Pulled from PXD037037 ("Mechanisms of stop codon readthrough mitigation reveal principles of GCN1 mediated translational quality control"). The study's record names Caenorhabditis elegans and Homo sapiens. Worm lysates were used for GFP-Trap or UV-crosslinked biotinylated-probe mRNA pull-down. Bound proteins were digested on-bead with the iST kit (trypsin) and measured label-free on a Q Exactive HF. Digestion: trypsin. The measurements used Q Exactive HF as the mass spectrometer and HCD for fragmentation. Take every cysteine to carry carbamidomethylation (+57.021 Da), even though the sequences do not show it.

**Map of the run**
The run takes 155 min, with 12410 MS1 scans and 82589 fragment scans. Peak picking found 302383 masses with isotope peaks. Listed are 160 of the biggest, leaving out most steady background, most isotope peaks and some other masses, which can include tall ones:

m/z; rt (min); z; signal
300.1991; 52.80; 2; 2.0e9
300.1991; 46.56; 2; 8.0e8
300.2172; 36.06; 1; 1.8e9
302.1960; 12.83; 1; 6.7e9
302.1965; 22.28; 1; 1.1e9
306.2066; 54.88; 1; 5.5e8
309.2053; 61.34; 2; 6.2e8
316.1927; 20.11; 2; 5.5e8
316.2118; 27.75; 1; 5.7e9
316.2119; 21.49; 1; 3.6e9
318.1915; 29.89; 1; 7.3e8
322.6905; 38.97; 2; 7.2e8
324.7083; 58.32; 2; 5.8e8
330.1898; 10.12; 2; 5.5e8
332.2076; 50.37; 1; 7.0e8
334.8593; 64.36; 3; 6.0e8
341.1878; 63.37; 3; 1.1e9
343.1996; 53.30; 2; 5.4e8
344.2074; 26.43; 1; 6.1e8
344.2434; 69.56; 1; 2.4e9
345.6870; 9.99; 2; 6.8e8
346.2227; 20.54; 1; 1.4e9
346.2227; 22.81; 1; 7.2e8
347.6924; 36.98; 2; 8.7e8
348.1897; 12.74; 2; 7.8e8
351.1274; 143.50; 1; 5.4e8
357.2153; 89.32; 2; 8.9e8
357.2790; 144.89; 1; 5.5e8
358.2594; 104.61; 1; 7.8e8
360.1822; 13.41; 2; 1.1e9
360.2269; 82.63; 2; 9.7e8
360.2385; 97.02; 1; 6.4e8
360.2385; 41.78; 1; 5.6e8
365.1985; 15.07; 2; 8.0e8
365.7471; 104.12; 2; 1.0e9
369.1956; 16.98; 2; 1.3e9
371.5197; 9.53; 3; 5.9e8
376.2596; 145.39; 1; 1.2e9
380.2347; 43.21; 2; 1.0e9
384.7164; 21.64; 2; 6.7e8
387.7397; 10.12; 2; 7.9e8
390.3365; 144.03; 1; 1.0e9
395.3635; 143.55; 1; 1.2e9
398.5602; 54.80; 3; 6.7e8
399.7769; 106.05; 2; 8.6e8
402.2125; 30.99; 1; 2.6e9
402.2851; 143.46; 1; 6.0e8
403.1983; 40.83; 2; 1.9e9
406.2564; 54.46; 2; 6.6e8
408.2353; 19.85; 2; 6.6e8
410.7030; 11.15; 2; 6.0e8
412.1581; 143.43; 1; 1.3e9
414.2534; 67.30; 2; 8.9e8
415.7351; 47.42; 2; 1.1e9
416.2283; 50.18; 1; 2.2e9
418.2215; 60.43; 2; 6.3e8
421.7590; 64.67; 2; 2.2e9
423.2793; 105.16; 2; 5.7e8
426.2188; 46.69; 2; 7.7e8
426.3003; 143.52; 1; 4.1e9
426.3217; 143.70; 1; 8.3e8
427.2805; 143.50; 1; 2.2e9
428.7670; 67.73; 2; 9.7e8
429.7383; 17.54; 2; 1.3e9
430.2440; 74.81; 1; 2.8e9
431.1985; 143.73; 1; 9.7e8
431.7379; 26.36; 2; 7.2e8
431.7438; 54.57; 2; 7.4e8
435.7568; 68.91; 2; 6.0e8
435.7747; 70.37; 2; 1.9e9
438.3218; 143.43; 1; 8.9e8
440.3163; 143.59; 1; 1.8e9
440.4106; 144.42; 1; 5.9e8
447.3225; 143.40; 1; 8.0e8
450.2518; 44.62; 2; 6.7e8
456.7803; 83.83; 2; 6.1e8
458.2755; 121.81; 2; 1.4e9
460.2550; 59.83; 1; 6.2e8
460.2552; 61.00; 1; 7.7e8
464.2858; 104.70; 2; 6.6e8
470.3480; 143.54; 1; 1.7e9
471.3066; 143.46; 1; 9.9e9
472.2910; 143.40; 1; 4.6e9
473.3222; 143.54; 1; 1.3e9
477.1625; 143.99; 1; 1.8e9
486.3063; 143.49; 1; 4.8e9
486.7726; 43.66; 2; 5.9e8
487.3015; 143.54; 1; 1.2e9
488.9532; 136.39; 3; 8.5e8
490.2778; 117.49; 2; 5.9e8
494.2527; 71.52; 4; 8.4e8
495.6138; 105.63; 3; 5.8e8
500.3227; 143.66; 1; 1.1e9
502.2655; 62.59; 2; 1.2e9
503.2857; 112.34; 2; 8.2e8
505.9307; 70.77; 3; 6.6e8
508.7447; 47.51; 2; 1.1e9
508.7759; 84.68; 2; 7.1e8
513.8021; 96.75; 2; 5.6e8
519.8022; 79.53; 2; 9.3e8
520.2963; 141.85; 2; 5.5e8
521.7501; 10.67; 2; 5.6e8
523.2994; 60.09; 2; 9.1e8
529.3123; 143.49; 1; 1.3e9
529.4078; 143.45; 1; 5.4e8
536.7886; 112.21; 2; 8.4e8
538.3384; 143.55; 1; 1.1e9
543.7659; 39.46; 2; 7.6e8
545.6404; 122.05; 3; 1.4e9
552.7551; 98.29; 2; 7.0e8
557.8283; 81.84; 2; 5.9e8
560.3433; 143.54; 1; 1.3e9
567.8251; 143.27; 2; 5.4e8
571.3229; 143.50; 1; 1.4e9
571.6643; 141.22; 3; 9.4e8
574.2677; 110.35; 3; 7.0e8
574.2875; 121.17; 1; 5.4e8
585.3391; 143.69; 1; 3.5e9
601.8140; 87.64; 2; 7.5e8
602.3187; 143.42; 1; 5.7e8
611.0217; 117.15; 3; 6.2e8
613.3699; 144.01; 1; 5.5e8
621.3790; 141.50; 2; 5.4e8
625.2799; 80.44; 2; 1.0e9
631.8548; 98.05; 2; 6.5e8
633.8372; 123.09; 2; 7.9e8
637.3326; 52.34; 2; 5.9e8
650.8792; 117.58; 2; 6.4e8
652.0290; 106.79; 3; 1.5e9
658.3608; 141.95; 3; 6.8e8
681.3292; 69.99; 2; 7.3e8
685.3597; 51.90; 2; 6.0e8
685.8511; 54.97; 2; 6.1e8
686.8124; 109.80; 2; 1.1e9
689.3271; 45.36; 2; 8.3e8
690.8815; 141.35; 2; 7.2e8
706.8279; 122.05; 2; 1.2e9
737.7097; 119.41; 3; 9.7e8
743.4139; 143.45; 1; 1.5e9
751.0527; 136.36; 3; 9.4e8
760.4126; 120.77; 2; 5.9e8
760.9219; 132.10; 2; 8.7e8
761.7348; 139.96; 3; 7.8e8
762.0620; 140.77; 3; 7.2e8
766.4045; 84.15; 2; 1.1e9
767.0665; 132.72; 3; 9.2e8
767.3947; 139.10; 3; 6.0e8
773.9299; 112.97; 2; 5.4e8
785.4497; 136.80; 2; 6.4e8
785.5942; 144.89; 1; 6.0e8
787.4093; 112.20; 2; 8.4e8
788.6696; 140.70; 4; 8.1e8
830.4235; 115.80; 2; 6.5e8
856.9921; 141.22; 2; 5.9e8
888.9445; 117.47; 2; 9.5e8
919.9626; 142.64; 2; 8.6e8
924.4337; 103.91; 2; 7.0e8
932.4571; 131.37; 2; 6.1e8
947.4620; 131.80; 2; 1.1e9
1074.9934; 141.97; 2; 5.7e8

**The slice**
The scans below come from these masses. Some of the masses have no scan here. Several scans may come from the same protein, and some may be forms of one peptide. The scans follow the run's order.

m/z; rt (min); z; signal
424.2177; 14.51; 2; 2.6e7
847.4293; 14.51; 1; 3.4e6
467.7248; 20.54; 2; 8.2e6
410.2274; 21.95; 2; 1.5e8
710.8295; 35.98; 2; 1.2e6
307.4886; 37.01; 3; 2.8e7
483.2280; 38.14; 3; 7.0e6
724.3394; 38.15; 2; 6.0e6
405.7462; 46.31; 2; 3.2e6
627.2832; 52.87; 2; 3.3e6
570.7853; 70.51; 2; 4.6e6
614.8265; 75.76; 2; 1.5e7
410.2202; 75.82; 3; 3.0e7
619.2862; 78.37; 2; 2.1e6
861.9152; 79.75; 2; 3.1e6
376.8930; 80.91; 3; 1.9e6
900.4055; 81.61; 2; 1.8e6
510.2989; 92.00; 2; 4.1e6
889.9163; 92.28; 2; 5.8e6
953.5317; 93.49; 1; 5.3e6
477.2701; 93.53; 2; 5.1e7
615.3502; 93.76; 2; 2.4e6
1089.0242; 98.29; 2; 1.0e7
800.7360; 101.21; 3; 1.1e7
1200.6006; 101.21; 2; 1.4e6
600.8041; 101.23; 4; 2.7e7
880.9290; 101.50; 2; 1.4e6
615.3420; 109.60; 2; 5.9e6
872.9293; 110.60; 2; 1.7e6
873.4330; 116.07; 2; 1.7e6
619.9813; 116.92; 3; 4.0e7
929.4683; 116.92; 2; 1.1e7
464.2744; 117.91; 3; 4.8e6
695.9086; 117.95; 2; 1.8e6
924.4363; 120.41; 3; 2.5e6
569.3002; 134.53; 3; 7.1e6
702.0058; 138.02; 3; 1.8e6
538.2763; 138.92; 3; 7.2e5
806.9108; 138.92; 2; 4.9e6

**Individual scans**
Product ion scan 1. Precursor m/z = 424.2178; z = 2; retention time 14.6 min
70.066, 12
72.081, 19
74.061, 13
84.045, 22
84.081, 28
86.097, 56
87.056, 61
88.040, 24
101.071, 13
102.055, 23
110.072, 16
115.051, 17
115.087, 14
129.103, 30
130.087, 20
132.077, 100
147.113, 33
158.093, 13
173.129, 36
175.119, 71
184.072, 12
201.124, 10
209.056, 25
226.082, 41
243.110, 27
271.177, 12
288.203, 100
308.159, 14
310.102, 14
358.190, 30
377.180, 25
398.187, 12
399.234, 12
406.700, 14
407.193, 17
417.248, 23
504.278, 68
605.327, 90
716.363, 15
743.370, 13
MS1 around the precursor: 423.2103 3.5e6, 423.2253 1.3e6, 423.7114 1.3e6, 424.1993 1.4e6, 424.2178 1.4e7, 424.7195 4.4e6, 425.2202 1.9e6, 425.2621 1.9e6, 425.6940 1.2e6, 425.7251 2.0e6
Peak assignments: y1 +R at 175.119; y2 +L at 288.203; y3 +E at 417.248; y4 +S at 504.278; y5 +T at 605.327; b2 +NQ at 243.110; y1-17 at 158.093; y2-17 at 271.177; y3-18 at 399.234; y6-17 at 716.363; y6-18^2 at 358.190; b2-17 at 226.082; a1 at 87.056; imm T at 74.061; imm E-18 at 84.045; imm L/I at 86.097; imm Q at 101.071; imm E at 102.055
Sequences that fit:
1. NQTSELR | firm
Source protein: Intermediate filament protein ifa-2 (mua-6, O02365)

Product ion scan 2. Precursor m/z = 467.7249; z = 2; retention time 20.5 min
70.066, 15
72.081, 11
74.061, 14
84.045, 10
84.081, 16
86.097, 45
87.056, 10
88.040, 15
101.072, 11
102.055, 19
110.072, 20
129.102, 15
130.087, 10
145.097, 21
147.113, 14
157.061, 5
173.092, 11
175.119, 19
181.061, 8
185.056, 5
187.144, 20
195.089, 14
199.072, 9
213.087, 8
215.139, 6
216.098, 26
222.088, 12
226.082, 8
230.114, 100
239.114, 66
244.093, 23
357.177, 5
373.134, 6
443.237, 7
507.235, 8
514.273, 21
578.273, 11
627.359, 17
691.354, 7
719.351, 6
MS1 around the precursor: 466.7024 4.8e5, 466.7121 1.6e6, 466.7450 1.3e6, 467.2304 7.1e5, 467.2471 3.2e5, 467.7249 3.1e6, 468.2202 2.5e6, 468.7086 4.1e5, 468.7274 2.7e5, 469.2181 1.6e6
Peak assignments: y1 +R at 175.119; y4 +NAM[+15.9949] at 507.235; y5 +A at 578.273; y6 +L at 691.354; b2 +NE at 244.093; b3 +L at 357.177; y4-64 at 443.237; y5-64 at 514.273; y6-64 at 627.359; b2-18 at 226.082; a1 at 87.056; a2 at 216.098; imm E-18 at 84.045; imm L/I at 86.097; imm E at 102.055
Sequences that fit:
1. NELANAM[+15.9949]R | fair
Source protein: Intermediate filament protein ifa-2 (mua-6, O02365), if the peptide is right

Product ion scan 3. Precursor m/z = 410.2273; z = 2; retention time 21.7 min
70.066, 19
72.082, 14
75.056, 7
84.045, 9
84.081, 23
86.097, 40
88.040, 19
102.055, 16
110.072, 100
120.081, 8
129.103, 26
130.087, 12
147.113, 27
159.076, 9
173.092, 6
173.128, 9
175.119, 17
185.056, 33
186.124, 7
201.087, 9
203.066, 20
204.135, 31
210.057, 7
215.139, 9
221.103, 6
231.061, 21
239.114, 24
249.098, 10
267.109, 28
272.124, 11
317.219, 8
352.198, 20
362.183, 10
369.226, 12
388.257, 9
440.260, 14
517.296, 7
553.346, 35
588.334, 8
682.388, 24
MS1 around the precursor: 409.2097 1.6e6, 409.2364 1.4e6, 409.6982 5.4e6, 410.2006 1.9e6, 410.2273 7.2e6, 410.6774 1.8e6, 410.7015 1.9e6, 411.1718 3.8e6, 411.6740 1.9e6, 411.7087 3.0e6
Peak assignments: y1 +R at 175.119; y3 +PP at 369.226; y4 +A at 440.260; y5 +L at 553.346; y6 +E at 682.388; b2 +HE at 267.109; b2-18 at 249.098; b3-18 at 362.183; a2 at 239.114; a3 at 352.198; imm P at 70.066; imm E-18 at 84.045; imm L/I at 86.097; imm E at 102.055; imm H at 110.072
Sequences that fit:
1. HELAPPR | firm
Source protein: Probable ATP synthase subunit g 1, mitochondrial (asg-1, P90921) (or a close relative)

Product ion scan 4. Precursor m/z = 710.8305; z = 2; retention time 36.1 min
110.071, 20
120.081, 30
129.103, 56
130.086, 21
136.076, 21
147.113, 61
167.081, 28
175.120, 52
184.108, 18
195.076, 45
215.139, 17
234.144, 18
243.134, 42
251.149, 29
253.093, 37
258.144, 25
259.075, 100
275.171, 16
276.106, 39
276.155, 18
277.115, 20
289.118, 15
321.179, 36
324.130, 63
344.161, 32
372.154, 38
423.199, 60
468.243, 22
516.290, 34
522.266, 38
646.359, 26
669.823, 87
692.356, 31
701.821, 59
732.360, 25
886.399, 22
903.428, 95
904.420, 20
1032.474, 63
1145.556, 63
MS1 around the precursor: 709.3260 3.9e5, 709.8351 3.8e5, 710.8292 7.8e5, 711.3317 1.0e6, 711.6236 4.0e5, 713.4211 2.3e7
Peak assignments: y1 +R at 175.120; y5 at 516.290; y7 +SE at 732.360; y9 +GN at 903.428; y10 +E at 1032.474; y11 +L at 1145.556; b2 +QM[+15.9949] at 276.106; y9-17 at 886.399; b2-17 at 259.075; b3-17 at 372.154; prec-18^2 at 701.821
Sequences that fit:
1. QM[+15.9949]LEGNSEGNGLR | firm
Source protein: Intermediate filament protein ifa-2 (mua-6, O02365)

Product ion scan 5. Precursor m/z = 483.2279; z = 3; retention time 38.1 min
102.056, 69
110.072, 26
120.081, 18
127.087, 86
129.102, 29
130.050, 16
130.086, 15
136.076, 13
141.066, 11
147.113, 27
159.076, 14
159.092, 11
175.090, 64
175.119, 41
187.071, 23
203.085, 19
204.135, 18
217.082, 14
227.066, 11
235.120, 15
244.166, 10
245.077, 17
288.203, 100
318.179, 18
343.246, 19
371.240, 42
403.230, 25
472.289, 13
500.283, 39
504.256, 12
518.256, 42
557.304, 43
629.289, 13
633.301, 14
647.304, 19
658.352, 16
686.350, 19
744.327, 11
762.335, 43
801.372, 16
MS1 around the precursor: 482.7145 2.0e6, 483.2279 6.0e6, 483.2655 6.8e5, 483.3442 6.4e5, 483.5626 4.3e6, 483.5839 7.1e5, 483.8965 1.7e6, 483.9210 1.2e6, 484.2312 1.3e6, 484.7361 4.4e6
Peak assignments: y1 +R at 175.119; y2 +L at 288.203; y3 +D at 403.230; y4 +D at 518.256; y5 +E at 647.304; y6 +D at 762.335; b3 +RTI at 371.240; b4 +E at 500.283; b5 +G at 557.304; b6 +E at 686.350; b7 +D at 801.372; y5-18 at 629.289; a3 at 343.246; a4 at 472.289; a6 at 658.352; internal-EG-28 at 159.076; internal-EG at 187.071; internal-ED-28 at 217.082; internal-ED-18 at 227.066; internal-ED at 245.077; imm E at 102.056
Sequences that fit:
1. RTIEGEDEDDLR | firm
Source protein: Alpha-soluble NSF attachment protein (snap-1, Q18921)

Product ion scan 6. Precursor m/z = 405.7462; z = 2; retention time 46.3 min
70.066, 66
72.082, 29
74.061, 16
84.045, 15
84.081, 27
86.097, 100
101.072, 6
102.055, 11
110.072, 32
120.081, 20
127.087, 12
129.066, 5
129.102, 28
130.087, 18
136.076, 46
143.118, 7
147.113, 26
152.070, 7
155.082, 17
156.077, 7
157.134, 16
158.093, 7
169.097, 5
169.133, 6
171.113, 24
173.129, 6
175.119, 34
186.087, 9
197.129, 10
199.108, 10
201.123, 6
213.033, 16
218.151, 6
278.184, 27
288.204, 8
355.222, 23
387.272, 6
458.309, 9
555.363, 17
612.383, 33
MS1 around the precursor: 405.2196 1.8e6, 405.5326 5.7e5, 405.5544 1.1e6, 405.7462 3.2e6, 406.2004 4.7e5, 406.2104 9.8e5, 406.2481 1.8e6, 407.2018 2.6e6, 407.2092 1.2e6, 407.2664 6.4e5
Peak assignments: y1 +R at 175.119; y2 +I at 288.204; y3 +V at 387.272; y4 +A at 458.309; y5 +P at 555.363; y5^2 at 278.184; y6 +G at 612.383; y7^2 +P at 355.222; b2 +TP at 199.108; y1-17 at 158.093; a1 at 74.061; a2 at 171.113; internal-PG-28 at 127.087; internal-PG at 155.082; internal-PA at 169.097; imm P at 70.066; imm V at 72.082; imm L/I at 86.097
Sequences that fit:
1. TPGPAVIR | firm
Source protein: Transcriptional repressor NF-X1 homolog (nfx-1, Q18034)

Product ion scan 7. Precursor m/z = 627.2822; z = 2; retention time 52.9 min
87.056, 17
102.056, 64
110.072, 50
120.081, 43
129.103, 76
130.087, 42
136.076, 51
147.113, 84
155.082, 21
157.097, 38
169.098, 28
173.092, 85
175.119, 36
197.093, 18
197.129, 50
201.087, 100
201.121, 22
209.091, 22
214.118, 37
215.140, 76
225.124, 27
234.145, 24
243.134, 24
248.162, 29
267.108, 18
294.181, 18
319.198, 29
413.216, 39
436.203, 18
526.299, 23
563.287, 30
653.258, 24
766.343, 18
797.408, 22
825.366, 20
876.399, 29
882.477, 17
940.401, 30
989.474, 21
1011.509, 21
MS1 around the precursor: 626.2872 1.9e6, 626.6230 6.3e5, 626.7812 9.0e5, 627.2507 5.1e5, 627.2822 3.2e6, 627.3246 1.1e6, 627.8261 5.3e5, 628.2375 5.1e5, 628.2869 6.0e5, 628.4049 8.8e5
Peak assignments: y1 +K at 147.113; y2 +S at 234.145; y4 +SD at 436.203; y7 +LM[+15.9949]E at 825.366; y8 +D at 940.401; b2 +AE at 201.087; y1-18 at 129.103; y1-17 at 130.087; y8-64 at 876.399; y9-64 at 989.474; a2 at 173.092; imm E at 102.056
Sequences that fit:
1. AELDLM[+15.9949]ESDSK | firm
Source protein: Probable prefoldin subunit 6 (pfd-6, P52554)

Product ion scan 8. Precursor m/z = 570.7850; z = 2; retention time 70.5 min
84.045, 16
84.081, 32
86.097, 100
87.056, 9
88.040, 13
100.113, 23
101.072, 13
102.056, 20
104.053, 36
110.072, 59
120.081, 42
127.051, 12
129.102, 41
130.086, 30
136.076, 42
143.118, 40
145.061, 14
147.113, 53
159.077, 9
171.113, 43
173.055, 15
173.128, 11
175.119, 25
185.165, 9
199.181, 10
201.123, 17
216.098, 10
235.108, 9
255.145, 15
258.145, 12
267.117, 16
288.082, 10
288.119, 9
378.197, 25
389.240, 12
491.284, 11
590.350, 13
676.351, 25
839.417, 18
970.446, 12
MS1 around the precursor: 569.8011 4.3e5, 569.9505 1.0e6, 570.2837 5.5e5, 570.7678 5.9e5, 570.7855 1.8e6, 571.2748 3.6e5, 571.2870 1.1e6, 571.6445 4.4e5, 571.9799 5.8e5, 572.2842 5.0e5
Peak assignments: y1 +K at 147.113; y3 +LE at 389.240; y6 +SAE at 676.351; y7 +Y at 839.417; b2 +VA at 171.113; y1-18 at 129.102; y1-17 at 130.086; y2-18 at 258.145; a2 at 143.118; internal-SA at 159.077; internal-SAE at 288.119; imm E-18 at 84.045; imm K-17 at 84.081; imm L/I at 86.097; imm E at 102.056; imm M at 104.053; imm Y at 136.076
Sequences that fit:
1. VAMYSAELEK | firm
Source protein: Alpha-soluble NSF attachment protein (snap-1, Q18921)

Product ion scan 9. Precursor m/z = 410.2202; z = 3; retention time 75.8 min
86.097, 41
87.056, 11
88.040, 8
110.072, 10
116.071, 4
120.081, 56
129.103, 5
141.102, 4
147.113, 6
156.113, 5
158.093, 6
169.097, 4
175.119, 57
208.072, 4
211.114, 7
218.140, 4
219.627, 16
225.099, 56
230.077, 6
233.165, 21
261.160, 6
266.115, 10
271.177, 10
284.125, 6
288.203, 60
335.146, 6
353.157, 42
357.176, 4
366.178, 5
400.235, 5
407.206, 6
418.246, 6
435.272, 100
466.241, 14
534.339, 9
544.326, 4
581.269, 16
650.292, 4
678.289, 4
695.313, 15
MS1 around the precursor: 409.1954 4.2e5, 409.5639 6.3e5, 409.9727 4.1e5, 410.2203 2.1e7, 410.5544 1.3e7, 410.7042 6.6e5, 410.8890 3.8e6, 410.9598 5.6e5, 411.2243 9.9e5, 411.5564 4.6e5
Peak assignments: y1 +R at 175.119; y2 +I at 288.203; y3 +F at 435.272; y3^2 at 218.140; y4 +V at 534.339; b2 +SH at 225.099; b3 +Q at 353.157; b4 +L at 466.241; b5 +D at 581.269; b6 +N at 695.313; y1-17 at 158.093; y2-17 at 271.177; y3-17 at 418.246; b3-18 at 335.146; b6-17 at 678.289; internal-DN at 230.077; internal-FI-28 at 233.165; internal-FI at 261.160; internal-QLD at 357.176; imm L/I at 86.097; imm N at 87.056; imm D at 88.040; imm H at 110.072; imm F at 120.081
Sequences that fit:
1. SHQLDNVFIR | firm
Source protein: Small nuclear ribonucleoprotein Sm D3 (snr-1, Q17348)

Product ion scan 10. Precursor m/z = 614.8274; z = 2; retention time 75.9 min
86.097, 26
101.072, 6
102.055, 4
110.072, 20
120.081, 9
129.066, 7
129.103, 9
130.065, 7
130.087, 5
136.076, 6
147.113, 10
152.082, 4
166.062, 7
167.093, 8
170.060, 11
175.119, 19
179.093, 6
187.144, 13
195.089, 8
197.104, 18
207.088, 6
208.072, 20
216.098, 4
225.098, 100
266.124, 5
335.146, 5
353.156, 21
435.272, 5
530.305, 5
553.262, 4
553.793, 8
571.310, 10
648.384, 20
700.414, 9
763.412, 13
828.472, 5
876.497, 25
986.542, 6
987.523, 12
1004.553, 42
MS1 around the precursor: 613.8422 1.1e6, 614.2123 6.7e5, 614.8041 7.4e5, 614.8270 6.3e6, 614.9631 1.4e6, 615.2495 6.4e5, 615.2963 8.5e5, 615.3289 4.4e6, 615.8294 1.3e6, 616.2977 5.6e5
The same neutral mass as scan 9, in a different charge state and at about the same time. Recurring here: that scan's b2, b3, y1 and y3.
Peak assignments: y1 +R at 175.119; y3 +FI at 435.272; y5 +NV at 648.384; y6 +D at 763.412; y7 +L at 876.497; y8 +Q at 1004.553; y9^2 +H at 571.310; b2 +SH at 225.098; b3 +Q at 353.156; y8-18 at 986.542; y8-17 at 987.523; b2-18 at 207.088; b3-18 at 335.146; a2 at 197.104; internal-HQ at 266.124; imm L/I at 86.097; imm Q at 101.072; imm H at 110.072; imm F at 120.081
Sequences that fit:
1. SHQLDNVFIR | firm
Source protein: Small nuclear ribonucleoprotein Sm D3 (snr-1, Q17348)

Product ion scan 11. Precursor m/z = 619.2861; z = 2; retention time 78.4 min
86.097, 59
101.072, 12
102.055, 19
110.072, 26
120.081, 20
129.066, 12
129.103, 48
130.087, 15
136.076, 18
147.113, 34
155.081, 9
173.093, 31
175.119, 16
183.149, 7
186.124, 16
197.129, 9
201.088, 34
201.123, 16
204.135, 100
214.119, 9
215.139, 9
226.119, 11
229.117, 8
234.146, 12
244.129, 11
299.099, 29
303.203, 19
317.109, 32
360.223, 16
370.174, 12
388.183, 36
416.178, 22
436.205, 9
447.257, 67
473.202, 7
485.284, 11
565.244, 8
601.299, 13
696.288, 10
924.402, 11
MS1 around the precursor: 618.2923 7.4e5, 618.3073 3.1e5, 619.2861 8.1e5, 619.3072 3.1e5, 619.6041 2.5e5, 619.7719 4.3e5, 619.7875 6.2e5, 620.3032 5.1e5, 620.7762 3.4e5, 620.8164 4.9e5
Compared with scan 7, the neutral mass is about 15.99 Da lighter. Recurring here: that scan's b2, y1, y2 and y4. Moved by the same mass: that scan's y8 to 924.402.
Peak assignments: y1 +K at 147.113; y2 +S at 234.146; y4 +SD at 436.205; y5 +E at 565.244; y6 +M at 696.288; y8 +DL at 924.402; b2 +AE at 201.088; y1-18 at 129.103; y1-17 at 130.087; a2 at 173.093; imm L/I at 86.097; imm E at 102.055
Sequences that fit:
1. AELDLMESDSK | firm
Source protein: Probable prefoldin subunit 6 (pfd-6, P52554)

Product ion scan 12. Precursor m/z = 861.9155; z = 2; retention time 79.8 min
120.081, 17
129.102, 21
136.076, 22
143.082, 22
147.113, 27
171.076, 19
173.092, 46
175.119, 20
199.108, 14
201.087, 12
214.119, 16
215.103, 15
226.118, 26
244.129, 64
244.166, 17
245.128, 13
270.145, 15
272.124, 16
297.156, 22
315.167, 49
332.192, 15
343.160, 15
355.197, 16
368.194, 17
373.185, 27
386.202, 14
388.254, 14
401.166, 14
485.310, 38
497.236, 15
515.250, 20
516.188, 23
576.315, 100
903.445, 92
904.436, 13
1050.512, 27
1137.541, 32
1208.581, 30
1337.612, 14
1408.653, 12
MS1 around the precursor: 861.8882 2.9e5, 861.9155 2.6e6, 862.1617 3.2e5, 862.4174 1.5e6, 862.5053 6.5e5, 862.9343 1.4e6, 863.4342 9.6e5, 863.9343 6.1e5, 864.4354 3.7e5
Peak assignments: y1 +K at 147.113; y4 +VAA at 388.254; y9 at 903.445; y10 +F at 1050.512; y11 +S at 1137.541; y12 +A at 1208.581; y13 +E at 1337.612; y14 +A at 1408.653; b2 +TA at 173.092; b3 +A at 244.129; b4 +A at 315.167; b5 +A at 386.202; b6 +E at 515.250; y1-18 at 129.102; b3-18 at 226.118; b4-18 at 297.156; b5-18 at 368.194; b6-18 at 497.236; internal-AA at 143.082; internal-AE at 201.087; internal-AAA at 214.119; internal-DV at 215.103; internal-FP at 245.128; internal-AAE at 272.124; internal-AAAE at 343.160; internal-PSTD at 401.166; imm F at 120.081
Sequences that fit:
1. TAAAAEASFPSTDDVAAK | firm
Source protein: Succinate dehydrogenase [ubiquinone] iron-sulfur subunit, mitochondrial (sdhb-1, Q09545)

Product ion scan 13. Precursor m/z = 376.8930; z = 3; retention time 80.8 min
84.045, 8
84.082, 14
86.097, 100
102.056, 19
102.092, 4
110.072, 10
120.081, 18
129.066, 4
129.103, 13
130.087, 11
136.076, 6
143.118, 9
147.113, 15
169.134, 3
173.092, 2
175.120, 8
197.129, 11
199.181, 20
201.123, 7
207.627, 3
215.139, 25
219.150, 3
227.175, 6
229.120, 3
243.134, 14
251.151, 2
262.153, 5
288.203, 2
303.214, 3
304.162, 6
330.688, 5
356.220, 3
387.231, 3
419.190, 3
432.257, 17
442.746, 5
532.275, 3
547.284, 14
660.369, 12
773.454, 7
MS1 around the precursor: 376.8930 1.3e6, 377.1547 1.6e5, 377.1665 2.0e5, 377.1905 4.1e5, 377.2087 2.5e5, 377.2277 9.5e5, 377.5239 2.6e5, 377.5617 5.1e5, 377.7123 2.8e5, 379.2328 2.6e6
Peak assignments: y1 +K at 147.113; y2 +R at 303.214; y3 +E at 432.257; y4 +D at 547.284; y5 +I at 660.369; y5^2 at 330.688; y6 +I at 773.454; y6^2 at 387.231; b2 +LL at 227.175; b3 +E at 356.220; y1-18 at 129.103; y1-17 at 130.087; y3-18^2 at 207.627; y7-18^2 at 442.746; a2 at 199.181; internal-ID-28 at 201.123; internal-LE-28 at 215.139; internal-ID at 229.120; internal-LE at 243.134; imm E-18 at 84.045; imm K-17 at 84.082; imm L/I at 86.097; imm E at 102.056
Sequences that fit:
1. LLEIIDERK | firm
Source protein: Small Nuclear RNA (snRNA) Associated protein (sna-2, Q94050)

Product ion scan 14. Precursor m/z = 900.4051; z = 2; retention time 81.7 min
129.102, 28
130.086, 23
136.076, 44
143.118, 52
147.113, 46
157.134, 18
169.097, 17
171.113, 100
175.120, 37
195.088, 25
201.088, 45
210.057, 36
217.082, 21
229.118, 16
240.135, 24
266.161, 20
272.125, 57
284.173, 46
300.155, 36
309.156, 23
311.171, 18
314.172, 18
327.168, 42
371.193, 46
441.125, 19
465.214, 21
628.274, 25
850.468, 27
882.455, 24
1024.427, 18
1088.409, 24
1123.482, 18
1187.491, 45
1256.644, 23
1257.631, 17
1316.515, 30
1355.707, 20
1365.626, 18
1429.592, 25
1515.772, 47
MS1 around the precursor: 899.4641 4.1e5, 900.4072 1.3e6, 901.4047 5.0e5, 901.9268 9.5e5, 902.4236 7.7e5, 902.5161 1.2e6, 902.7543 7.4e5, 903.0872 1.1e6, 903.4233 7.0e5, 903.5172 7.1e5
Peak assignments: y1 +K at 147.113; y4 +GM[+15.9949]N at 465.214; y5 +Y at 628.274; y9 at 1088.409; y10 +V at 1187.491; y11 +E at 1316.515; b2 +VA at 171.113; b3 +E at 300.155; b4 +A at 371.193; y1-18 at 129.102; y1-17 at 130.086; y9-64 at 1024.427; y10-64 at 1123.482; a2 at 143.118; internal-AE at 201.088; internal-DT at 217.082; internal-EV at 229.118; internal-AEA at 272.125; internal-EAL at 314.172; imm Y at 136.076
Sequences that fit:
1. VAEALEVDTDEYGM[+15.9949]NK | firm
Source protein: Transcriptional repressor NF-X1 homolog (nfx-1, Q18034)

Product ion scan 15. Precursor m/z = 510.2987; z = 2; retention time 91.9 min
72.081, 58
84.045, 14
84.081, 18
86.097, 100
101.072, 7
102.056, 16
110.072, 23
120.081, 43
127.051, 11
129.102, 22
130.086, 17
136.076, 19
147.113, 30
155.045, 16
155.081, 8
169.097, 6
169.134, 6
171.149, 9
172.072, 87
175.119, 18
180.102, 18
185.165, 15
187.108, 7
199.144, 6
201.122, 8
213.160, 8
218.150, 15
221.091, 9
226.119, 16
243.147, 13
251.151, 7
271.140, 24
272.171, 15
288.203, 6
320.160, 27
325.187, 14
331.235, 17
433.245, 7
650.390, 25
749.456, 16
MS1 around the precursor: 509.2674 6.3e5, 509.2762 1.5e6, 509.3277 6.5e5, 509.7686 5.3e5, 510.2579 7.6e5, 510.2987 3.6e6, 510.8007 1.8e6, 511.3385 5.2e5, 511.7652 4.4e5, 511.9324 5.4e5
Peak assignments: y1 +K at 147.113; y2 +A at 218.150; y3 +L at 331.235; y6 +GYV at 650.390; y7 +V at 749.456; b2 +GN at 172.072; b3 +V at 271.140; y1-18 at 129.102; y1-17 at 130.086; y2-17 at 201.122; b2-17 at 155.045; a3 at 243.147; internal-VV-28 at 171.149; internal-VL-28 at 185.165; internal-VV at 199.144; internal-VL at 213.160; internal-GY at 221.091; internal-VGY at 320.160; internal-GYVL at 433.245; imm V at 72.081; imm K-17 at 84.081; imm L/I at 86.097; imm Y at 136.076
Sequences that fit:
1. GNVVGYVLAK | firm
Source protein: N-alpha-acetyltransferase daf-31 (daf-31, O61219)

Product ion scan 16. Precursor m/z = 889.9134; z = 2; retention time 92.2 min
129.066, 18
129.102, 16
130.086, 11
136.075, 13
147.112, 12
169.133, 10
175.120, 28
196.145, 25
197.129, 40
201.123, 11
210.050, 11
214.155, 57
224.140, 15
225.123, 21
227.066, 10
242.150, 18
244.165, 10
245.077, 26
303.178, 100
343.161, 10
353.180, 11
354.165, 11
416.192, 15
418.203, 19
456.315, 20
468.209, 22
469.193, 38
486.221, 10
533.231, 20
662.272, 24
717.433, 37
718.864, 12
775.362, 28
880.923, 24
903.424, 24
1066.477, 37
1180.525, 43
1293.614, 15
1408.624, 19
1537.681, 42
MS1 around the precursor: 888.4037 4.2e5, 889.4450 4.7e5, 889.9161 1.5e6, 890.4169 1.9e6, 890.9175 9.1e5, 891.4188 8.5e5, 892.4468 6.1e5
Peak assignments: y1 +R at 175.120; y2 +Q at 303.178; y3 +D at 418.203; y4 +D at 533.231; y5 +E at 662.272; y6 +L at 775.362; y7 +Q at 903.424; y8 +Y at 1066.477; y9 +N at 1180.525; y10 +L at 1293.614; y11 +D at 1408.624; y12 +E at 1537.681; b2 +QI at 242.150; b4 +ED at 486.221; b2-18 at 224.140; b2-17 at 225.123; b3-18 at 353.180; b3-17 at 354.165; b4-18 at 468.209; b4-17 at 469.193; a2 at 214.155; prec-18^2 at 880.923; internal-ED-18 at 227.066; internal-ED at 245.077; internal-DLN at 343.161; imm Y at 136.075
Sequences that fit:
1. QIEDLNYQLEDDQR | fair
2. QLEDLNYQLEDDQR | speculative
Source protein: Intermediate filament protein ifa-2 (mua-6, O02365) (or a close relative)

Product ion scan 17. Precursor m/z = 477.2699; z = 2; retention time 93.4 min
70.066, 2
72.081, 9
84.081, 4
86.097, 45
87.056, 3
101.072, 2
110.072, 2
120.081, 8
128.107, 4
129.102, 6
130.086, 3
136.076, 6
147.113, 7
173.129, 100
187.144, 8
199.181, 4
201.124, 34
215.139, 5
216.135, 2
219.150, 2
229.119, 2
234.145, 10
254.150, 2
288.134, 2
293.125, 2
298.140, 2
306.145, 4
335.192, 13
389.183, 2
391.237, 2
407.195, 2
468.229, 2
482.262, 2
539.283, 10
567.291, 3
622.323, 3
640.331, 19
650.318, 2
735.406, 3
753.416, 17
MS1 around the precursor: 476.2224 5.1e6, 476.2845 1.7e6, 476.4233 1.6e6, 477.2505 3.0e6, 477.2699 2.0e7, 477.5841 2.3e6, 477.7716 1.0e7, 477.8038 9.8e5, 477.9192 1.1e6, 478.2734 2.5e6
Peak assignments: y1 +K at 147.113; y2 +S at 234.145; y3 +T at 335.192; y4 +F at 482.262; y5 +G at 539.283; y6 +T at 640.331; y7 +L at 753.416; b2 +SL at 201.124; y1-18 at 129.102; y1-17 at 130.086; y2-18 at 216.135; y6-18 at 622.323; y7-18 at 735.406; a2 at 173.129; internal-LT-28 at 187.144; internal-LT at 215.139; internal-TGF-18 at 288.134; internal-TGF at 306.145; internal-TGFT at 407.195; imm K-17 at 84.081; imm L/I at 86.097; imm F at 120.081
Sequences that fit:
1. SLLTGFTSK | firm
Source protein: Succinate dehydrogenase [ubiquinone] iron-sulfur subunit, mitochondrial (sdhb-1, Q09545)

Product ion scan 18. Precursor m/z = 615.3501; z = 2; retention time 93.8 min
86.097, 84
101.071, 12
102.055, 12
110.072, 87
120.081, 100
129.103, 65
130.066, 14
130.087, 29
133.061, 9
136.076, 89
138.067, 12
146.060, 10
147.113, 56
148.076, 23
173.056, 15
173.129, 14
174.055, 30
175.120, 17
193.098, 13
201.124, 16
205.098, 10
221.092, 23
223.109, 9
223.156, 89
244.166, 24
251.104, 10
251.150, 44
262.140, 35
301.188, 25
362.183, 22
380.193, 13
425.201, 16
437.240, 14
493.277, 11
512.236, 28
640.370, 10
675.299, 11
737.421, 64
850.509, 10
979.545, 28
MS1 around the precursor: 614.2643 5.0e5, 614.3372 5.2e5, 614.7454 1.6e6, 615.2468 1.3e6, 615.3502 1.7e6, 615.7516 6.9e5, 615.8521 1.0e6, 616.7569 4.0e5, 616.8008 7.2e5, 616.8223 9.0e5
Peak assignments: y1 +K at 147.113; y2 +P at 244.166; y3 +G at 301.188; y6 +PIE at 640.370; y7 +P at 737.421; y8 +L at 850.509; y9 +E at 979.545; b2 +HI at 251.150; b3 +E at 380.193; b4 +L at 493.277; y1-18 at 129.103; y1-17 at 130.087; b3-18 at 362.183; a2 at 223.156; internal-ELPP at 437.240; imm L/I at 86.097; imm E at 102.055; imm H at 110.072
Sequences that fit:
1. HIELPPIEGPK | firm
Source protein: Set1/Ash2 histone methyltransferase complex subunit ash-2 (ash-2, G5EFZ3)

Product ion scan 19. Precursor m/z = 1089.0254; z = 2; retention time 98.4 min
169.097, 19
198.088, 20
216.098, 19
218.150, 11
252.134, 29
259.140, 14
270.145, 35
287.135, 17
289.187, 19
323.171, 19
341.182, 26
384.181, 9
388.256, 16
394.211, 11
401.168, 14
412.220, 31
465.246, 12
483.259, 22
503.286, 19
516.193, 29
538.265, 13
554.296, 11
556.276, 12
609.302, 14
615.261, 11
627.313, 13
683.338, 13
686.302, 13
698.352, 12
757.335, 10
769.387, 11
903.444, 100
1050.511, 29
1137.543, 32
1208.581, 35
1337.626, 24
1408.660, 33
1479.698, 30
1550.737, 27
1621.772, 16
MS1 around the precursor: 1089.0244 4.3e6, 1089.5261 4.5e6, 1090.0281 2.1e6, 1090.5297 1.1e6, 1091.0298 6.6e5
Relative to scan 12, this peptide measures about 454.22 Da heavier. Shared peaks include that scan's y4, y9, y10, y11, y12, y13 and y14. Moved by the same mass: scan 12's b2 to 627.313 (b8 here), b3 to 698.352 (b9 here), b4 to 769.387 (b10 here).
Peak assignments: y2 +AK at 218.150; y3 +A at 289.187; y4 +V at 388.256; y5 +D at 503.286; y9 at 903.444; y10 +F at 1050.511; y11 +S at 1137.543; y12 +A at 1208.581; y13 +E at 1337.626; y14 +A at 1408.660; y15 +A at 1479.698; y16 +A at 1550.737; y17 +A at 1621.772; b3 +ASG at 216.098; b4 +A at 287.135; b7 +PAT at 556.276; b8 +A at 627.313; b9 +A at 698.352; b10 +A at 769.387; b3-18 at 198.088; b7-18 at 538.265; b8-18 at 609.302; a4 at 259.140; internal-AP at 169.097; internal-PAT-18 at 252.134; internal-PAT at 270.145; internal-APAT at 341.182; internal-PSTD at 401.168; internal-PATAA at 412.220; internal-PATAAA at 483.259; internal-PSTDD at 516.193; internal-PSTDDV at 615.261
Sequences that fit:
1. ASGAPATAAAAEASFPSTDDVAAK | firm
Source protein: Succinate dehydrogenase [ubiquinone] iron-sulfur subunit, mitochondrial (sdhb-1, Q09545)

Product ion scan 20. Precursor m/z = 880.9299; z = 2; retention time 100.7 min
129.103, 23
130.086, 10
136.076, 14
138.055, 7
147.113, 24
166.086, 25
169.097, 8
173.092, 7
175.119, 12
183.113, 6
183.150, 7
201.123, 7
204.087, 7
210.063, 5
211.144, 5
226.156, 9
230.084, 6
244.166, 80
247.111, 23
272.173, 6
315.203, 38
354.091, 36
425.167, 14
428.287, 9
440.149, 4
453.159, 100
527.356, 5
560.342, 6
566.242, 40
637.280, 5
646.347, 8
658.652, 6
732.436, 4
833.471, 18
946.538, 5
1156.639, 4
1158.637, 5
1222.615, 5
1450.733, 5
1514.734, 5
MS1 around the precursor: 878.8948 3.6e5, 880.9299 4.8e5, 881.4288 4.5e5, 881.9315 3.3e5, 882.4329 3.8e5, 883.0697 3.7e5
Peak assignments: y1 +K at 147.113; y5 at 560.342; y7 +TA at 732.436; y8 +T at 833.471; y9 +I at 946.538; y11 +M[+15.9949]E at 1222.615; y13 +YE at 1514.734; b2 +VM[+15.9949] at 247.111; y1-18 at 129.103; y1-17 at 130.086; y11-64 at 1158.637; y13-64 at 1450.733; b2-64 at 183.113; imm Y at 136.076
Sequences that fit:
1. VM[+15.9949]YEM[+15.9949]EITTATNVVK | firm
Source protein: Intermediate filament protein ifa-2 (mua-6, O02365)

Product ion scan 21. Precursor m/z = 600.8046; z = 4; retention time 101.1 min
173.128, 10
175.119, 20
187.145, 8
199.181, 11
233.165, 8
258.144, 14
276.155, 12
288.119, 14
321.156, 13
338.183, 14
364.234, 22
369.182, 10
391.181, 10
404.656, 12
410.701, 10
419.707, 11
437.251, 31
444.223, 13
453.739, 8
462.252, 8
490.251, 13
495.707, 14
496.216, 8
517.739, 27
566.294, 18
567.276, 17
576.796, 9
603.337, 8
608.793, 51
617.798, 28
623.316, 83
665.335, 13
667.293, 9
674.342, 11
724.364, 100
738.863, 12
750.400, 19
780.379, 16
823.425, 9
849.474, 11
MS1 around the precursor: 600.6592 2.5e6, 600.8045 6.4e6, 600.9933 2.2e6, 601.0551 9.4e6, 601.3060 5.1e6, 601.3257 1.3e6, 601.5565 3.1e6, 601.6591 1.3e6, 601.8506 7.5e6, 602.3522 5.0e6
Peak assignments: y1 +R at 175.119; y2 +Y at 338.183; y3 +V at 437.251; y4 +E at 566.294; y5 +G at 623.316; y6 +T at 724.364; y7 +V at 823.425; b3 +ILH at 364.234; b8^2 at 444.223; b9^2 +M[+15.9949] at 517.739; b10^2 +V at 567.276; b11^2 +T at 617.798; b12^2 +L at 674.342; b13^2 +E at 738.863; y2-17 at 321.156; y8-18^2 at 453.739; b11-18^2 at 608.793; b12-18^2 at 665.335; b14-18^2 at 780.379; a2 at 199.181; internal-VTG at 258.144; internal-TGE at 288.119
Sequences that fit:
1. ILHEAEGHM[+15.9949]VTLETVTGEVYR | firm
Source protein: Small nuclear ribonucleoprotein Sm D3 (snr-1, Q17348)

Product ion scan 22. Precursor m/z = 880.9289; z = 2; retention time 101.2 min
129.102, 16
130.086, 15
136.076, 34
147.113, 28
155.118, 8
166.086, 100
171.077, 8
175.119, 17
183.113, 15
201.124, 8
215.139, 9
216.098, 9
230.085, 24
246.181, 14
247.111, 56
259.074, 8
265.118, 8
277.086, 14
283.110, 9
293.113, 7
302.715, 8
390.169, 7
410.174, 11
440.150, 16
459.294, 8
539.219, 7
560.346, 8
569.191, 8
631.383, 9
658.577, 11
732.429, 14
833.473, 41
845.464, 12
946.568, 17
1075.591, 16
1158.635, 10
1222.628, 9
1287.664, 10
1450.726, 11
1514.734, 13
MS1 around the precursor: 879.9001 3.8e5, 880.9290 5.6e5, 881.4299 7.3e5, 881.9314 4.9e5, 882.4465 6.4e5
Same precursor as scan 20. Recurring here: scan 20's b2, y1, y5, y7, y8, y11 and y13.
Peak assignments: y1 +K at 147.113; y2 +V at 246.181; y4 +NV at 459.294; y5 +T at 560.346; y6 +A at 631.383; y7 +T at 732.429; y8 +T at 833.473; y9 +I at 946.568; y10 +E at 1075.591; y11 +M[+15.9949] at 1222.628; y13 +YE at 1514.734; b2 +VM[+15.9949] at 247.111; b3 +Y at 410.174; b4 +E at 539.219; y1-18 at 129.102; y1-17 at 130.086; y11-64 at 1158.635; b2-64 at 183.113; internal-IT at 215.139; internal-TN at 216.098; internal-EM[+15.9949]-18 at 259.074; internal-YE-28 at 265.118; internal-EM[+15.9949] at 277.086; internal-YE at 293.113; internal-M[+15.9949]EI at 390.169; internal-M[+15.9949]YE at 440.150; internal-YEM[+15.9949]E at 569.191; imm Y at 136.076
Sequences that fit:
1. VM[+15.9949]YEM[+15.9949]EITTATNVVK | firm
Source protein: Intermediate filament protein ifa-2 (mua-6, O02365)

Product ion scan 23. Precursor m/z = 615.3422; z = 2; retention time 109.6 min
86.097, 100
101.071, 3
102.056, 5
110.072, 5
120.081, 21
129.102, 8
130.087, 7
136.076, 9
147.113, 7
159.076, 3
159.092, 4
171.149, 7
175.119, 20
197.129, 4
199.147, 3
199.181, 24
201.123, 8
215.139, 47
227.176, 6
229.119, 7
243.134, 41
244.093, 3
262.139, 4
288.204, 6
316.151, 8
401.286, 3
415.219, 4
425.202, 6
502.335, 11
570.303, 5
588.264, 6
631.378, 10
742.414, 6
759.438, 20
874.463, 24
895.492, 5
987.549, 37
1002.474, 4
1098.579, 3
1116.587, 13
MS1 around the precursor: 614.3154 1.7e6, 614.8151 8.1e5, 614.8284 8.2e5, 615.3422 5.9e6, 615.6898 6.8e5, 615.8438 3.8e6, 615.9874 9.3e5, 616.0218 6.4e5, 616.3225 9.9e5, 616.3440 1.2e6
Peak assignments: y1 +R at 175.119; y2 +L at 288.204; y3 +L at 401.286; y4 +T at 502.335; y5 +E at 631.378; y6 +Q at 759.438; y7 +D at 874.463; y8 +L at 987.549; y9 +E at 1116.587; b2 +IE at 243.134; y6-17 at 742.414; y9-18 at 1098.579; a2 at 215.139; internal-LL-28 at 199.181; internal-LD-28 at 201.123; internal-LL at 227.176; internal-LD at 229.119; internal-DQ at 244.093; imm L/I at 86.097; imm Q at 101.071; imm E at 102.056
Sequences that fit:
1. IELDQETLLR | firm
Source protein: Intermediate filament protein ifa-2 (mua-6, O02365)

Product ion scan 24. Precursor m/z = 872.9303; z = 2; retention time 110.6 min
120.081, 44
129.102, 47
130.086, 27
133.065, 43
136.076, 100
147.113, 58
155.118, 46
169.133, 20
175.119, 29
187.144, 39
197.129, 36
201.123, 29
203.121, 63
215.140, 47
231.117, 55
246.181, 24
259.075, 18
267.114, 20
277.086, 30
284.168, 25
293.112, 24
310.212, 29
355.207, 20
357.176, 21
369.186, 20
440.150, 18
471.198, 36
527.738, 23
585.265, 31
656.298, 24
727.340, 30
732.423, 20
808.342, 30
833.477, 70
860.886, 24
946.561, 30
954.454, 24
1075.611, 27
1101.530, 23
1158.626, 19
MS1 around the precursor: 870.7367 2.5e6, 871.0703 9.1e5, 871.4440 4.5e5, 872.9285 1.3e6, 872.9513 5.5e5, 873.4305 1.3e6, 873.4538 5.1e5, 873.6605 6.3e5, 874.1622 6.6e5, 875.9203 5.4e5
Against scan 22, this peptide measures about 16.00 Da lighter. The peaks in common include scan 22's y1, y2, y7, y8, y9 and y10. Moved by the same mass: scan 22's b2 to 231.117.
Peak assignments: y1 +K at 147.113; y2 +V at 246.181; y7 at 732.423; y8 +T at 833.477; y9 +I at 946.561; y10 +E at 1075.611; b2 +VM at 231.117; y1-18 at 129.102; y1-17 at 130.086; a2 at 203.121; internal-YEM[+15.9949] at 440.150; imm Y at 136.076
Sequences that fit:
1. VMYEM[+15.9949]EITTATNVVK | firm
Source protein: Intermediate filament protein ifa-2 (mua-6, O02365)

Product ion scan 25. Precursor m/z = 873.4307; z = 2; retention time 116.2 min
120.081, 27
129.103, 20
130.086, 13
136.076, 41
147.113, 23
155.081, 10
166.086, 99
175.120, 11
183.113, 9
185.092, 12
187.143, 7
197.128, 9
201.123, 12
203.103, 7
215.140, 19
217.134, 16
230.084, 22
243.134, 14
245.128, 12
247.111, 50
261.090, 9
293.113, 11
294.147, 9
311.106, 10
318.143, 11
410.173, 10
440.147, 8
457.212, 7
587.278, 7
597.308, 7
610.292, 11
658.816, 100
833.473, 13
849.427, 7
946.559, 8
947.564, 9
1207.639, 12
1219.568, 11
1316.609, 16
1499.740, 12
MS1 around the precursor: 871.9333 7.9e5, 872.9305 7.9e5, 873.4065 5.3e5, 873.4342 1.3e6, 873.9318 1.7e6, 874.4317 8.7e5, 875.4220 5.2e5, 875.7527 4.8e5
Peak assignments: y1 +K at 147.113; y8 at 833.473; y9 +I at 946.559; b2 +VM[+15.9949] at 247.111; b3 +Y at 410.173; y1-18 at 129.103; y1-17 at 130.086; b2-64 at 183.113; internal-M[+15.9949]YE at 440.147; imm Y at 136.076; y9 13C at 947.564
Sequences that fit:
1. VM[+15.9949]YEMEITTATNVVK picked at isotope +1 | good
Source protein: Intermediate filament protein ifa-2 (mua-6, O02365)

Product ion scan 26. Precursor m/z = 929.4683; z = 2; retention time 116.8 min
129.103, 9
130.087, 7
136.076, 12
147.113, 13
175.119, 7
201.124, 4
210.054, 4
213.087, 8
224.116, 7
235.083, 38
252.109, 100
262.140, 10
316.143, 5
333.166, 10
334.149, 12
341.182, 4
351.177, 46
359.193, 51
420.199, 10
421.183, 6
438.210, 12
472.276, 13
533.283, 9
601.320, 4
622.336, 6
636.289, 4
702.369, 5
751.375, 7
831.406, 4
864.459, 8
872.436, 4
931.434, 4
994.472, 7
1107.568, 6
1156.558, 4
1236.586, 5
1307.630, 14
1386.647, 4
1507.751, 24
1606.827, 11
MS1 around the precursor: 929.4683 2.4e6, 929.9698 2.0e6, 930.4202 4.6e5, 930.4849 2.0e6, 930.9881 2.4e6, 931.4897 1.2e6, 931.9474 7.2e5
Peak assignments: y1 +K at 147.113; y2 +D at 262.140; y3 +P at 359.193; y4 +L at 472.276; y5 +E at 601.320; y6 +T at 702.369; y7 +E at 831.406; y8 +Y at 994.472; y9 +L at 1107.568; y10 +E at 1236.586; y11 +A at 1307.630; y13 +SI at 1507.751; y14 +V at 1606.827; y15^2 +H at 872.436; b2 +NH at 252.109; b3 +V at 351.177; b4 +S at 438.210; b6 +IA at 622.336; b7 +E at 751.375; b8 +L at 864.459; b10 +YE at 1156.558; b12 +TE at 1386.647; y1-18 at 129.103; y1-17 at 130.087; y3-18 at 341.182; b2-17 at 235.083; b3-18 at 333.166; b3-17 at 334.149; b4-18 at 420.199; b4-17 at 421.183; b5-18 at 533.283; a2 at 224.116; internal-SI at 201.124; internal-PD at 213.087; imm Y at 136.076
Sequences that fit:
1. NHVSIAELYETELPDK | firm
Source protein: Alpha-soluble NSF attachment protein (snap-1, Q18921)

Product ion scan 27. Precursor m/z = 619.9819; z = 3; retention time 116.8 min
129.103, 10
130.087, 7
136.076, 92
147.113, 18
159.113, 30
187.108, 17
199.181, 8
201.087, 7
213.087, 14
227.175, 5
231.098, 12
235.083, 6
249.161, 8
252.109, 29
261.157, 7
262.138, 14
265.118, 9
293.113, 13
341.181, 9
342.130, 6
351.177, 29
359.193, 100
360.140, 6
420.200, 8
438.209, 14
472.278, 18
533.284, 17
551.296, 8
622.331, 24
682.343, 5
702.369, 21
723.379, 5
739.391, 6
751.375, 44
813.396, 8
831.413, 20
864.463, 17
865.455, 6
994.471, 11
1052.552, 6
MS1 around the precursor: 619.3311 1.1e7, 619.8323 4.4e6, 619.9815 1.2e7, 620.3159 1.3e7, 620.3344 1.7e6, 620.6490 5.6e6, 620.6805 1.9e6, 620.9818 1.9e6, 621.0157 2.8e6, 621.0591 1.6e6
The same neutral mass as scan 26, in a different charge state and at about the same time. Shared peaks include scan 26's b8, y1, y2, y3, y4, y6, y7 and y8.
Peak assignments: y1 +K at 147.113; y2 +D at 262.138; y3 +P at 359.193; y4 +L at 472.278; y6 +TE at 702.369; y7 +E at 831.413; y8 +Y at 994.471; b2 +NH at 252.109; b3 +V at 351.177; b4 +S at 438.209; b5 +I at 551.296; b6 +A at 622.331; b7 +E at 751.375; b8 +L at 864.463; y1-18 at 129.103; y1-17 at 130.087; y3-18 at 341.181; y7-18 at 813.396; b2-17 at 235.083; b4-18 at 420.200; b5-18 at 533.284; a7 at 723.379; internal-VS-28 at 159.113; internal-VS at 187.108; internal-AE at 201.087; internal-PD at 213.087; internal-ET at 231.098; internal-YE-28 at 265.118; internal-YE at 293.113; internal-ETE-18 at 342.130; internal-ETE at 360.140; imm Y at 136.076
Sequences that fit:
1. NHVSIAELYETELPDK | firm
Source protein: Alpha-soluble NSF attachment protein (snap-1, Q18921)

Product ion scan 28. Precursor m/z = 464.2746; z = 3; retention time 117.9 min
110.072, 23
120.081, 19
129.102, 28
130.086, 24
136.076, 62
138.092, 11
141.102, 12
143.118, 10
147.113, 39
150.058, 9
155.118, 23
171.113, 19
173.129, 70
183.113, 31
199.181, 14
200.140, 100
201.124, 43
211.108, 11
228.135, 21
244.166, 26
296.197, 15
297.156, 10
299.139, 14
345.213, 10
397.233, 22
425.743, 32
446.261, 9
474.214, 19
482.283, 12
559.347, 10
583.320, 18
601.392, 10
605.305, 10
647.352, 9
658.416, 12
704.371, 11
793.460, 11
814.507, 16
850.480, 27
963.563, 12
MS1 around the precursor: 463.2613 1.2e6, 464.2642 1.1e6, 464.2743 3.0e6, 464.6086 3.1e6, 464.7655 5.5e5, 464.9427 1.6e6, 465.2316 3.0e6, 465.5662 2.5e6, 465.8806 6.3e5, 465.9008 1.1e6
Peak assignments: y1 +K at 147.113; y4 +EAV at 446.261; y5 +H at 583.320; y7 +PL at 793.460; y7^2 at 397.233; y8 +G at 850.480; y8^2 at 425.743; y9 +L at 963.563; y9^2 at 482.283; b2 +NL at 228.135; y1-18 at 129.102; y1-17 at 130.086; b2-17 at 211.108; b3-18 at 297.156; a2 at 200.140; internal-LG-28 at 143.118; internal-LG at 171.113; internal-LS-28 at 173.129; internal-LS-18 at 183.113; internal-LS at 201.124; internal-PLHEAV at 647.352; imm H at 110.072
Sequences that fit:
1. NLSLLGPLHEAVK | firm
Source protein: Set1/Ash2 histone methyltransferase complex subunit ash-2 (ash-2, G5EFZ3)

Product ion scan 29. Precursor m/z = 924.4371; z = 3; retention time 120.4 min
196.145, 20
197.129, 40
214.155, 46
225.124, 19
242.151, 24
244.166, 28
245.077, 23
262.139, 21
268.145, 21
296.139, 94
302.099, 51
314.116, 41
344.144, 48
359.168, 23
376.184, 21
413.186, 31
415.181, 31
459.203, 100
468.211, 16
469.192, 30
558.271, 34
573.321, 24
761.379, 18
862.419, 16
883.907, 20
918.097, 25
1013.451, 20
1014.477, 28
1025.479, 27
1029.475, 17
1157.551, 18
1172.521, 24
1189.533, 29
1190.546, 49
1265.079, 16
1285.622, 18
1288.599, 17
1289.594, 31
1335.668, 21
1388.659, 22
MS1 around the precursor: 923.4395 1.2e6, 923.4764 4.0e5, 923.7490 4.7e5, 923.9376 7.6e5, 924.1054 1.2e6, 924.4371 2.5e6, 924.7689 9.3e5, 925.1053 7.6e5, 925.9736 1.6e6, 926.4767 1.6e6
Peak assignments: y2 +DK at 262.139; y3 +N at 376.184; y15^2 at 883.907; y17^2 +YQ at 1029.475; y21^2 at 1265.079; b2 +QI at 242.151; b2-17 at 225.124; b4-18 at 468.211; b4-17 at 469.192; b20-17^2 at 1189.533; a2 at 214.155; prec-18^3 at 918.097
Sequences that fit:
1. QIEDLNYQLEDDQRSYEAALNDK picked at isotope +1 | tentative
Source protein: Intermediate filament protein ifa-2 (mua-6, O02365) (or a close relative), if the peptide is right

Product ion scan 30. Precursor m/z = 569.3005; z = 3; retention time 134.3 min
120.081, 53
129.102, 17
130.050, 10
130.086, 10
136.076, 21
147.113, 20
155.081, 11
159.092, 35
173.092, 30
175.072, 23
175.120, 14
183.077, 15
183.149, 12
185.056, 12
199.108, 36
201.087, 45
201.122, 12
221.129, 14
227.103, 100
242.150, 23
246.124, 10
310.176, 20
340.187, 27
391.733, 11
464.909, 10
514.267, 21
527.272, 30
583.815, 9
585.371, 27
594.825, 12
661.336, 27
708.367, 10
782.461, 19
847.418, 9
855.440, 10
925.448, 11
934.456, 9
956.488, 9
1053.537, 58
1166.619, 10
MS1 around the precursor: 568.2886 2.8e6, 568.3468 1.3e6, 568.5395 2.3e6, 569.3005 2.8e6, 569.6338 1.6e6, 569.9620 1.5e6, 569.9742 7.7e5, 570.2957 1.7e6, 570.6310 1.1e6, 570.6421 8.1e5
Peak assignments: no assignments
Sequences that fit: not identified

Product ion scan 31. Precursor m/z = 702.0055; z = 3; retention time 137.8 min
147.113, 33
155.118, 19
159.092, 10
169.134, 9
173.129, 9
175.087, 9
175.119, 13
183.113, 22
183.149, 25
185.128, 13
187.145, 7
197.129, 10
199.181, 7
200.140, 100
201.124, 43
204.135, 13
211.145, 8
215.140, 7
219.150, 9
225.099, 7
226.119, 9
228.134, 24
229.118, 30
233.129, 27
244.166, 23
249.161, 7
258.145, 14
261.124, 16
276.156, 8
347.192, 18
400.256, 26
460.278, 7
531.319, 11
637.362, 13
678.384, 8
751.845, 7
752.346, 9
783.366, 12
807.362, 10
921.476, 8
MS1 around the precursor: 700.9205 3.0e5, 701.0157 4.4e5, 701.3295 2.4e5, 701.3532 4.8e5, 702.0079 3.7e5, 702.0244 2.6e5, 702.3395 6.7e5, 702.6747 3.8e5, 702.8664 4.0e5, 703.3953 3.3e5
Peak assignments: y1 +K at 147.113; y2 +E at 276.156; y3 +A at 347.192; y4 +L at 460.278; y5 +A at 531.319; y6 +F at 678.384; y13^2 at 751.845; b2 +NI at 228.134; y2-18 at 258.145; y14-17^2 at 807.362; a2 at 200.140; y13^2 13C at 752.346
Sequences that fit:
1. NIFVQHNDDDDLFALAEK | good
Source protein: Set1/Ash2 histone methyltransferase complex subunit ash-2 (ash-2, G5EFZ3)

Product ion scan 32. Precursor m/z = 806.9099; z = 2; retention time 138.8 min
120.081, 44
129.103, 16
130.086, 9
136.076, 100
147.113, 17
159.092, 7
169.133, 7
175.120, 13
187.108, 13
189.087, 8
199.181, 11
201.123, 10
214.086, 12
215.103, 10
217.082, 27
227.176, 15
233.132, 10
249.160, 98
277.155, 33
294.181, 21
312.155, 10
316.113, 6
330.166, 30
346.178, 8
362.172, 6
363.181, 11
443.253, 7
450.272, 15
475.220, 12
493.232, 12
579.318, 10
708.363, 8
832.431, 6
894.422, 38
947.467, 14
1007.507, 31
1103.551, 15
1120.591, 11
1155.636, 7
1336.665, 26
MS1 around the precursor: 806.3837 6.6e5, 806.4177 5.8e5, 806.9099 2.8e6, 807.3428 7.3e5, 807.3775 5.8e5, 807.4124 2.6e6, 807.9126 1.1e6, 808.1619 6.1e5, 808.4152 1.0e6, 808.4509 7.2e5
Peak assignments: y1 +K at 147.113; y2 +F at 294.181; y4 +GV at 450.272; y5 +E at 579.318; y6 +E at 708.363; y8 +GE at 894.422; y9 +L at 1007.507; y10 +I at 1120.591; y12 +SE at 1336.665; b2 +YI at 277.155; b4 +SE at 493.232; y1-18 at 129.103; y1-17 at 130.086; b3-18 at 346.178; b4-18 at 475.220; a2 at 249.160; internal-SE-28 at 189.087; internal-IL-28 at 199.181; internal-IS at 201.123; internal-SE at 217.082; internal-IL at 227.176; internal-ISE-18 at 312.155; internal-GEE at 316.113; internal-ISE at 330.166; internal-ISEI at 443.253; imm F at 120.081; imm Y at 136.076
Sequences that fit:
1. YISEILGEEEGVFK | firm
Source protein: Phosphotransferase (hxk-3, Q9N4A5)

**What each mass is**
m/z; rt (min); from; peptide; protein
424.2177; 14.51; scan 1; NQTSELR; mua-6
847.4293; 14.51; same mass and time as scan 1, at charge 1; NQTSELR; mua-6
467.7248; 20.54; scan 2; NELANAM[+15.9949]R (uncertain); mua-6, if the peptide is right
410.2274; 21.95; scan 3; HELAPPR; asg-1 (or a close relative)
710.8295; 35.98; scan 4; QM[+15.9949]LEGNSEGNGLR; mua-6
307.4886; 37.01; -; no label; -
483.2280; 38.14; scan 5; RTIEGEDEDDLR; snap-1
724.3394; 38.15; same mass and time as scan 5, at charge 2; RTIEGEDEDDLR; snap-1
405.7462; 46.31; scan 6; TPGPAVIR; nfx-1
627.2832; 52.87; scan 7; AELDLM[+15.9949]ESDSK; pfd-6
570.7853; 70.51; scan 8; VAMYSAELEK; snap-1
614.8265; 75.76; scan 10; SHQLDNVFIR; snr-1
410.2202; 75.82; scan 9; SHQLDNVFIR; snr-1
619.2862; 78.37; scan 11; AELDLMESDSK; pfd-6
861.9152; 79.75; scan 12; TAAAAEASFPSTDDVAAK; sdhb-1
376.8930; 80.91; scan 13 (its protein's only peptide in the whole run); LLEIIDERK; sna-2 (rests on one peptide)
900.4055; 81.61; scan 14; VAEALEVDTDEYGM[+15.9949]NK; nfx-1
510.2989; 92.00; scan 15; GNVVGYVLAK; daf-31
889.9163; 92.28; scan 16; QIEDLNYQLEDDQR (I or L uncertain); mua-6 (or a close relative)
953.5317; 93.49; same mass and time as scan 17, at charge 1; SLLTGFTSK; sdhb-1
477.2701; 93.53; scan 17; SLLTGFTSK; sdhb-1
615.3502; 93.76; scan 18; HIELPPIEGPK; ash-2
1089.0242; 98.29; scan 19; ASGAPATAAAAEASFPSTDDVAAK; sdhb-1
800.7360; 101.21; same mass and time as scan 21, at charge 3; ILHEAEGHM[+15.9949]VTLETVTGEVYR; snr-1
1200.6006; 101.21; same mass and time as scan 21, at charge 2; ILHEAEGHM[+15.9949]VTLETVTGEVYR; snr-1
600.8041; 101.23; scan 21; ILHEAEGHM[+15.9949]VTLETVTGEVYR; snr-1
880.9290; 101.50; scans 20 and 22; VM[+15.9949]YEM[+15.9949]EITTATNVVK; mua-6
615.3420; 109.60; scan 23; IELDQETLLR; mua-6
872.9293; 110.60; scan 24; VMYEM[+15.9949]EITTATNVVK; mua-6
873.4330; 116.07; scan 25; VM[+15.9949]YEMEITTATNVVK picked at isotope +1; mua-6
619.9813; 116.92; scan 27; NHVSIAELYETELPDK; snap-1
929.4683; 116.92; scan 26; NHVSIAELYETELPDK; snap-1
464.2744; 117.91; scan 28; NLSLLGPLHEAVK; ash-2
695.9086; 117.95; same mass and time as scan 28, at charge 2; NLSLLGPLHEAVK; ash-2
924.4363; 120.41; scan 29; QIEDLNYQLEDDQRSYEAALNDK picked at isotope +1 (uncertain); mua-6 (or a close relative), if the peptide is right
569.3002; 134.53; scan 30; no label; -
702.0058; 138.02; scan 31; NIFVQHNDDDDLFALAEK; ash-2
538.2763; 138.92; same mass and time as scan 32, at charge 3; YISEILGEEEGVFK; hxk-3
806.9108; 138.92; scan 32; YISEILGEEEGVFK; hxk-3

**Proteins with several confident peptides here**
- Scans 1, 4, 16, 20, 22, 23, 24 and 25: 5 peptides of Intermediate filament protein ifa-2 (mua-6, O02365). These scans cover residues 119-133, 221-230, 334-340, 356-369 and 415-427 of its 581 residues. 1 of the peptides could also come from a close relative. Scans 2 and 29 may belong here too.
- Scans 5, 8, 26 and 27: 3 peptides of Alpha-soluble NSF attachment protein (snap-1, Q18921). These scans cover residues 122-137, 167-176 and 284-295 of its 295 residues.
- Scans 6 and 14: 2 peptides of Transcriptional repressor NF-X1 homolog (nfx-1, Q18034). These scans cover residues 833-848 and 959-966 of its 1119 residues.
- Scans 9, 10 and 21: 2 peptides of Small nuclear ribonucleoprotein Sm D3 (snr-1, Q17348). These scans cover residues 10-30 and 56-65 of its 136 residues.
- Scans 12, 17 and 19: 3 peptides of Succinate dehydrogenase [ubiquinone] iron-sulfur subunit, mitochondrial (sdhb-1, Q09545). These scans cover residues 22-45 and 282-290 of its 298 residues.
- Scans 18, 28 and 31: 3 peptides of Set1/Ash2 histone methyltransferase complex subunit ash-2 (ash-2, G5EFZ3). These scans cover residues 160-190 and 206-216 of its 570 residues.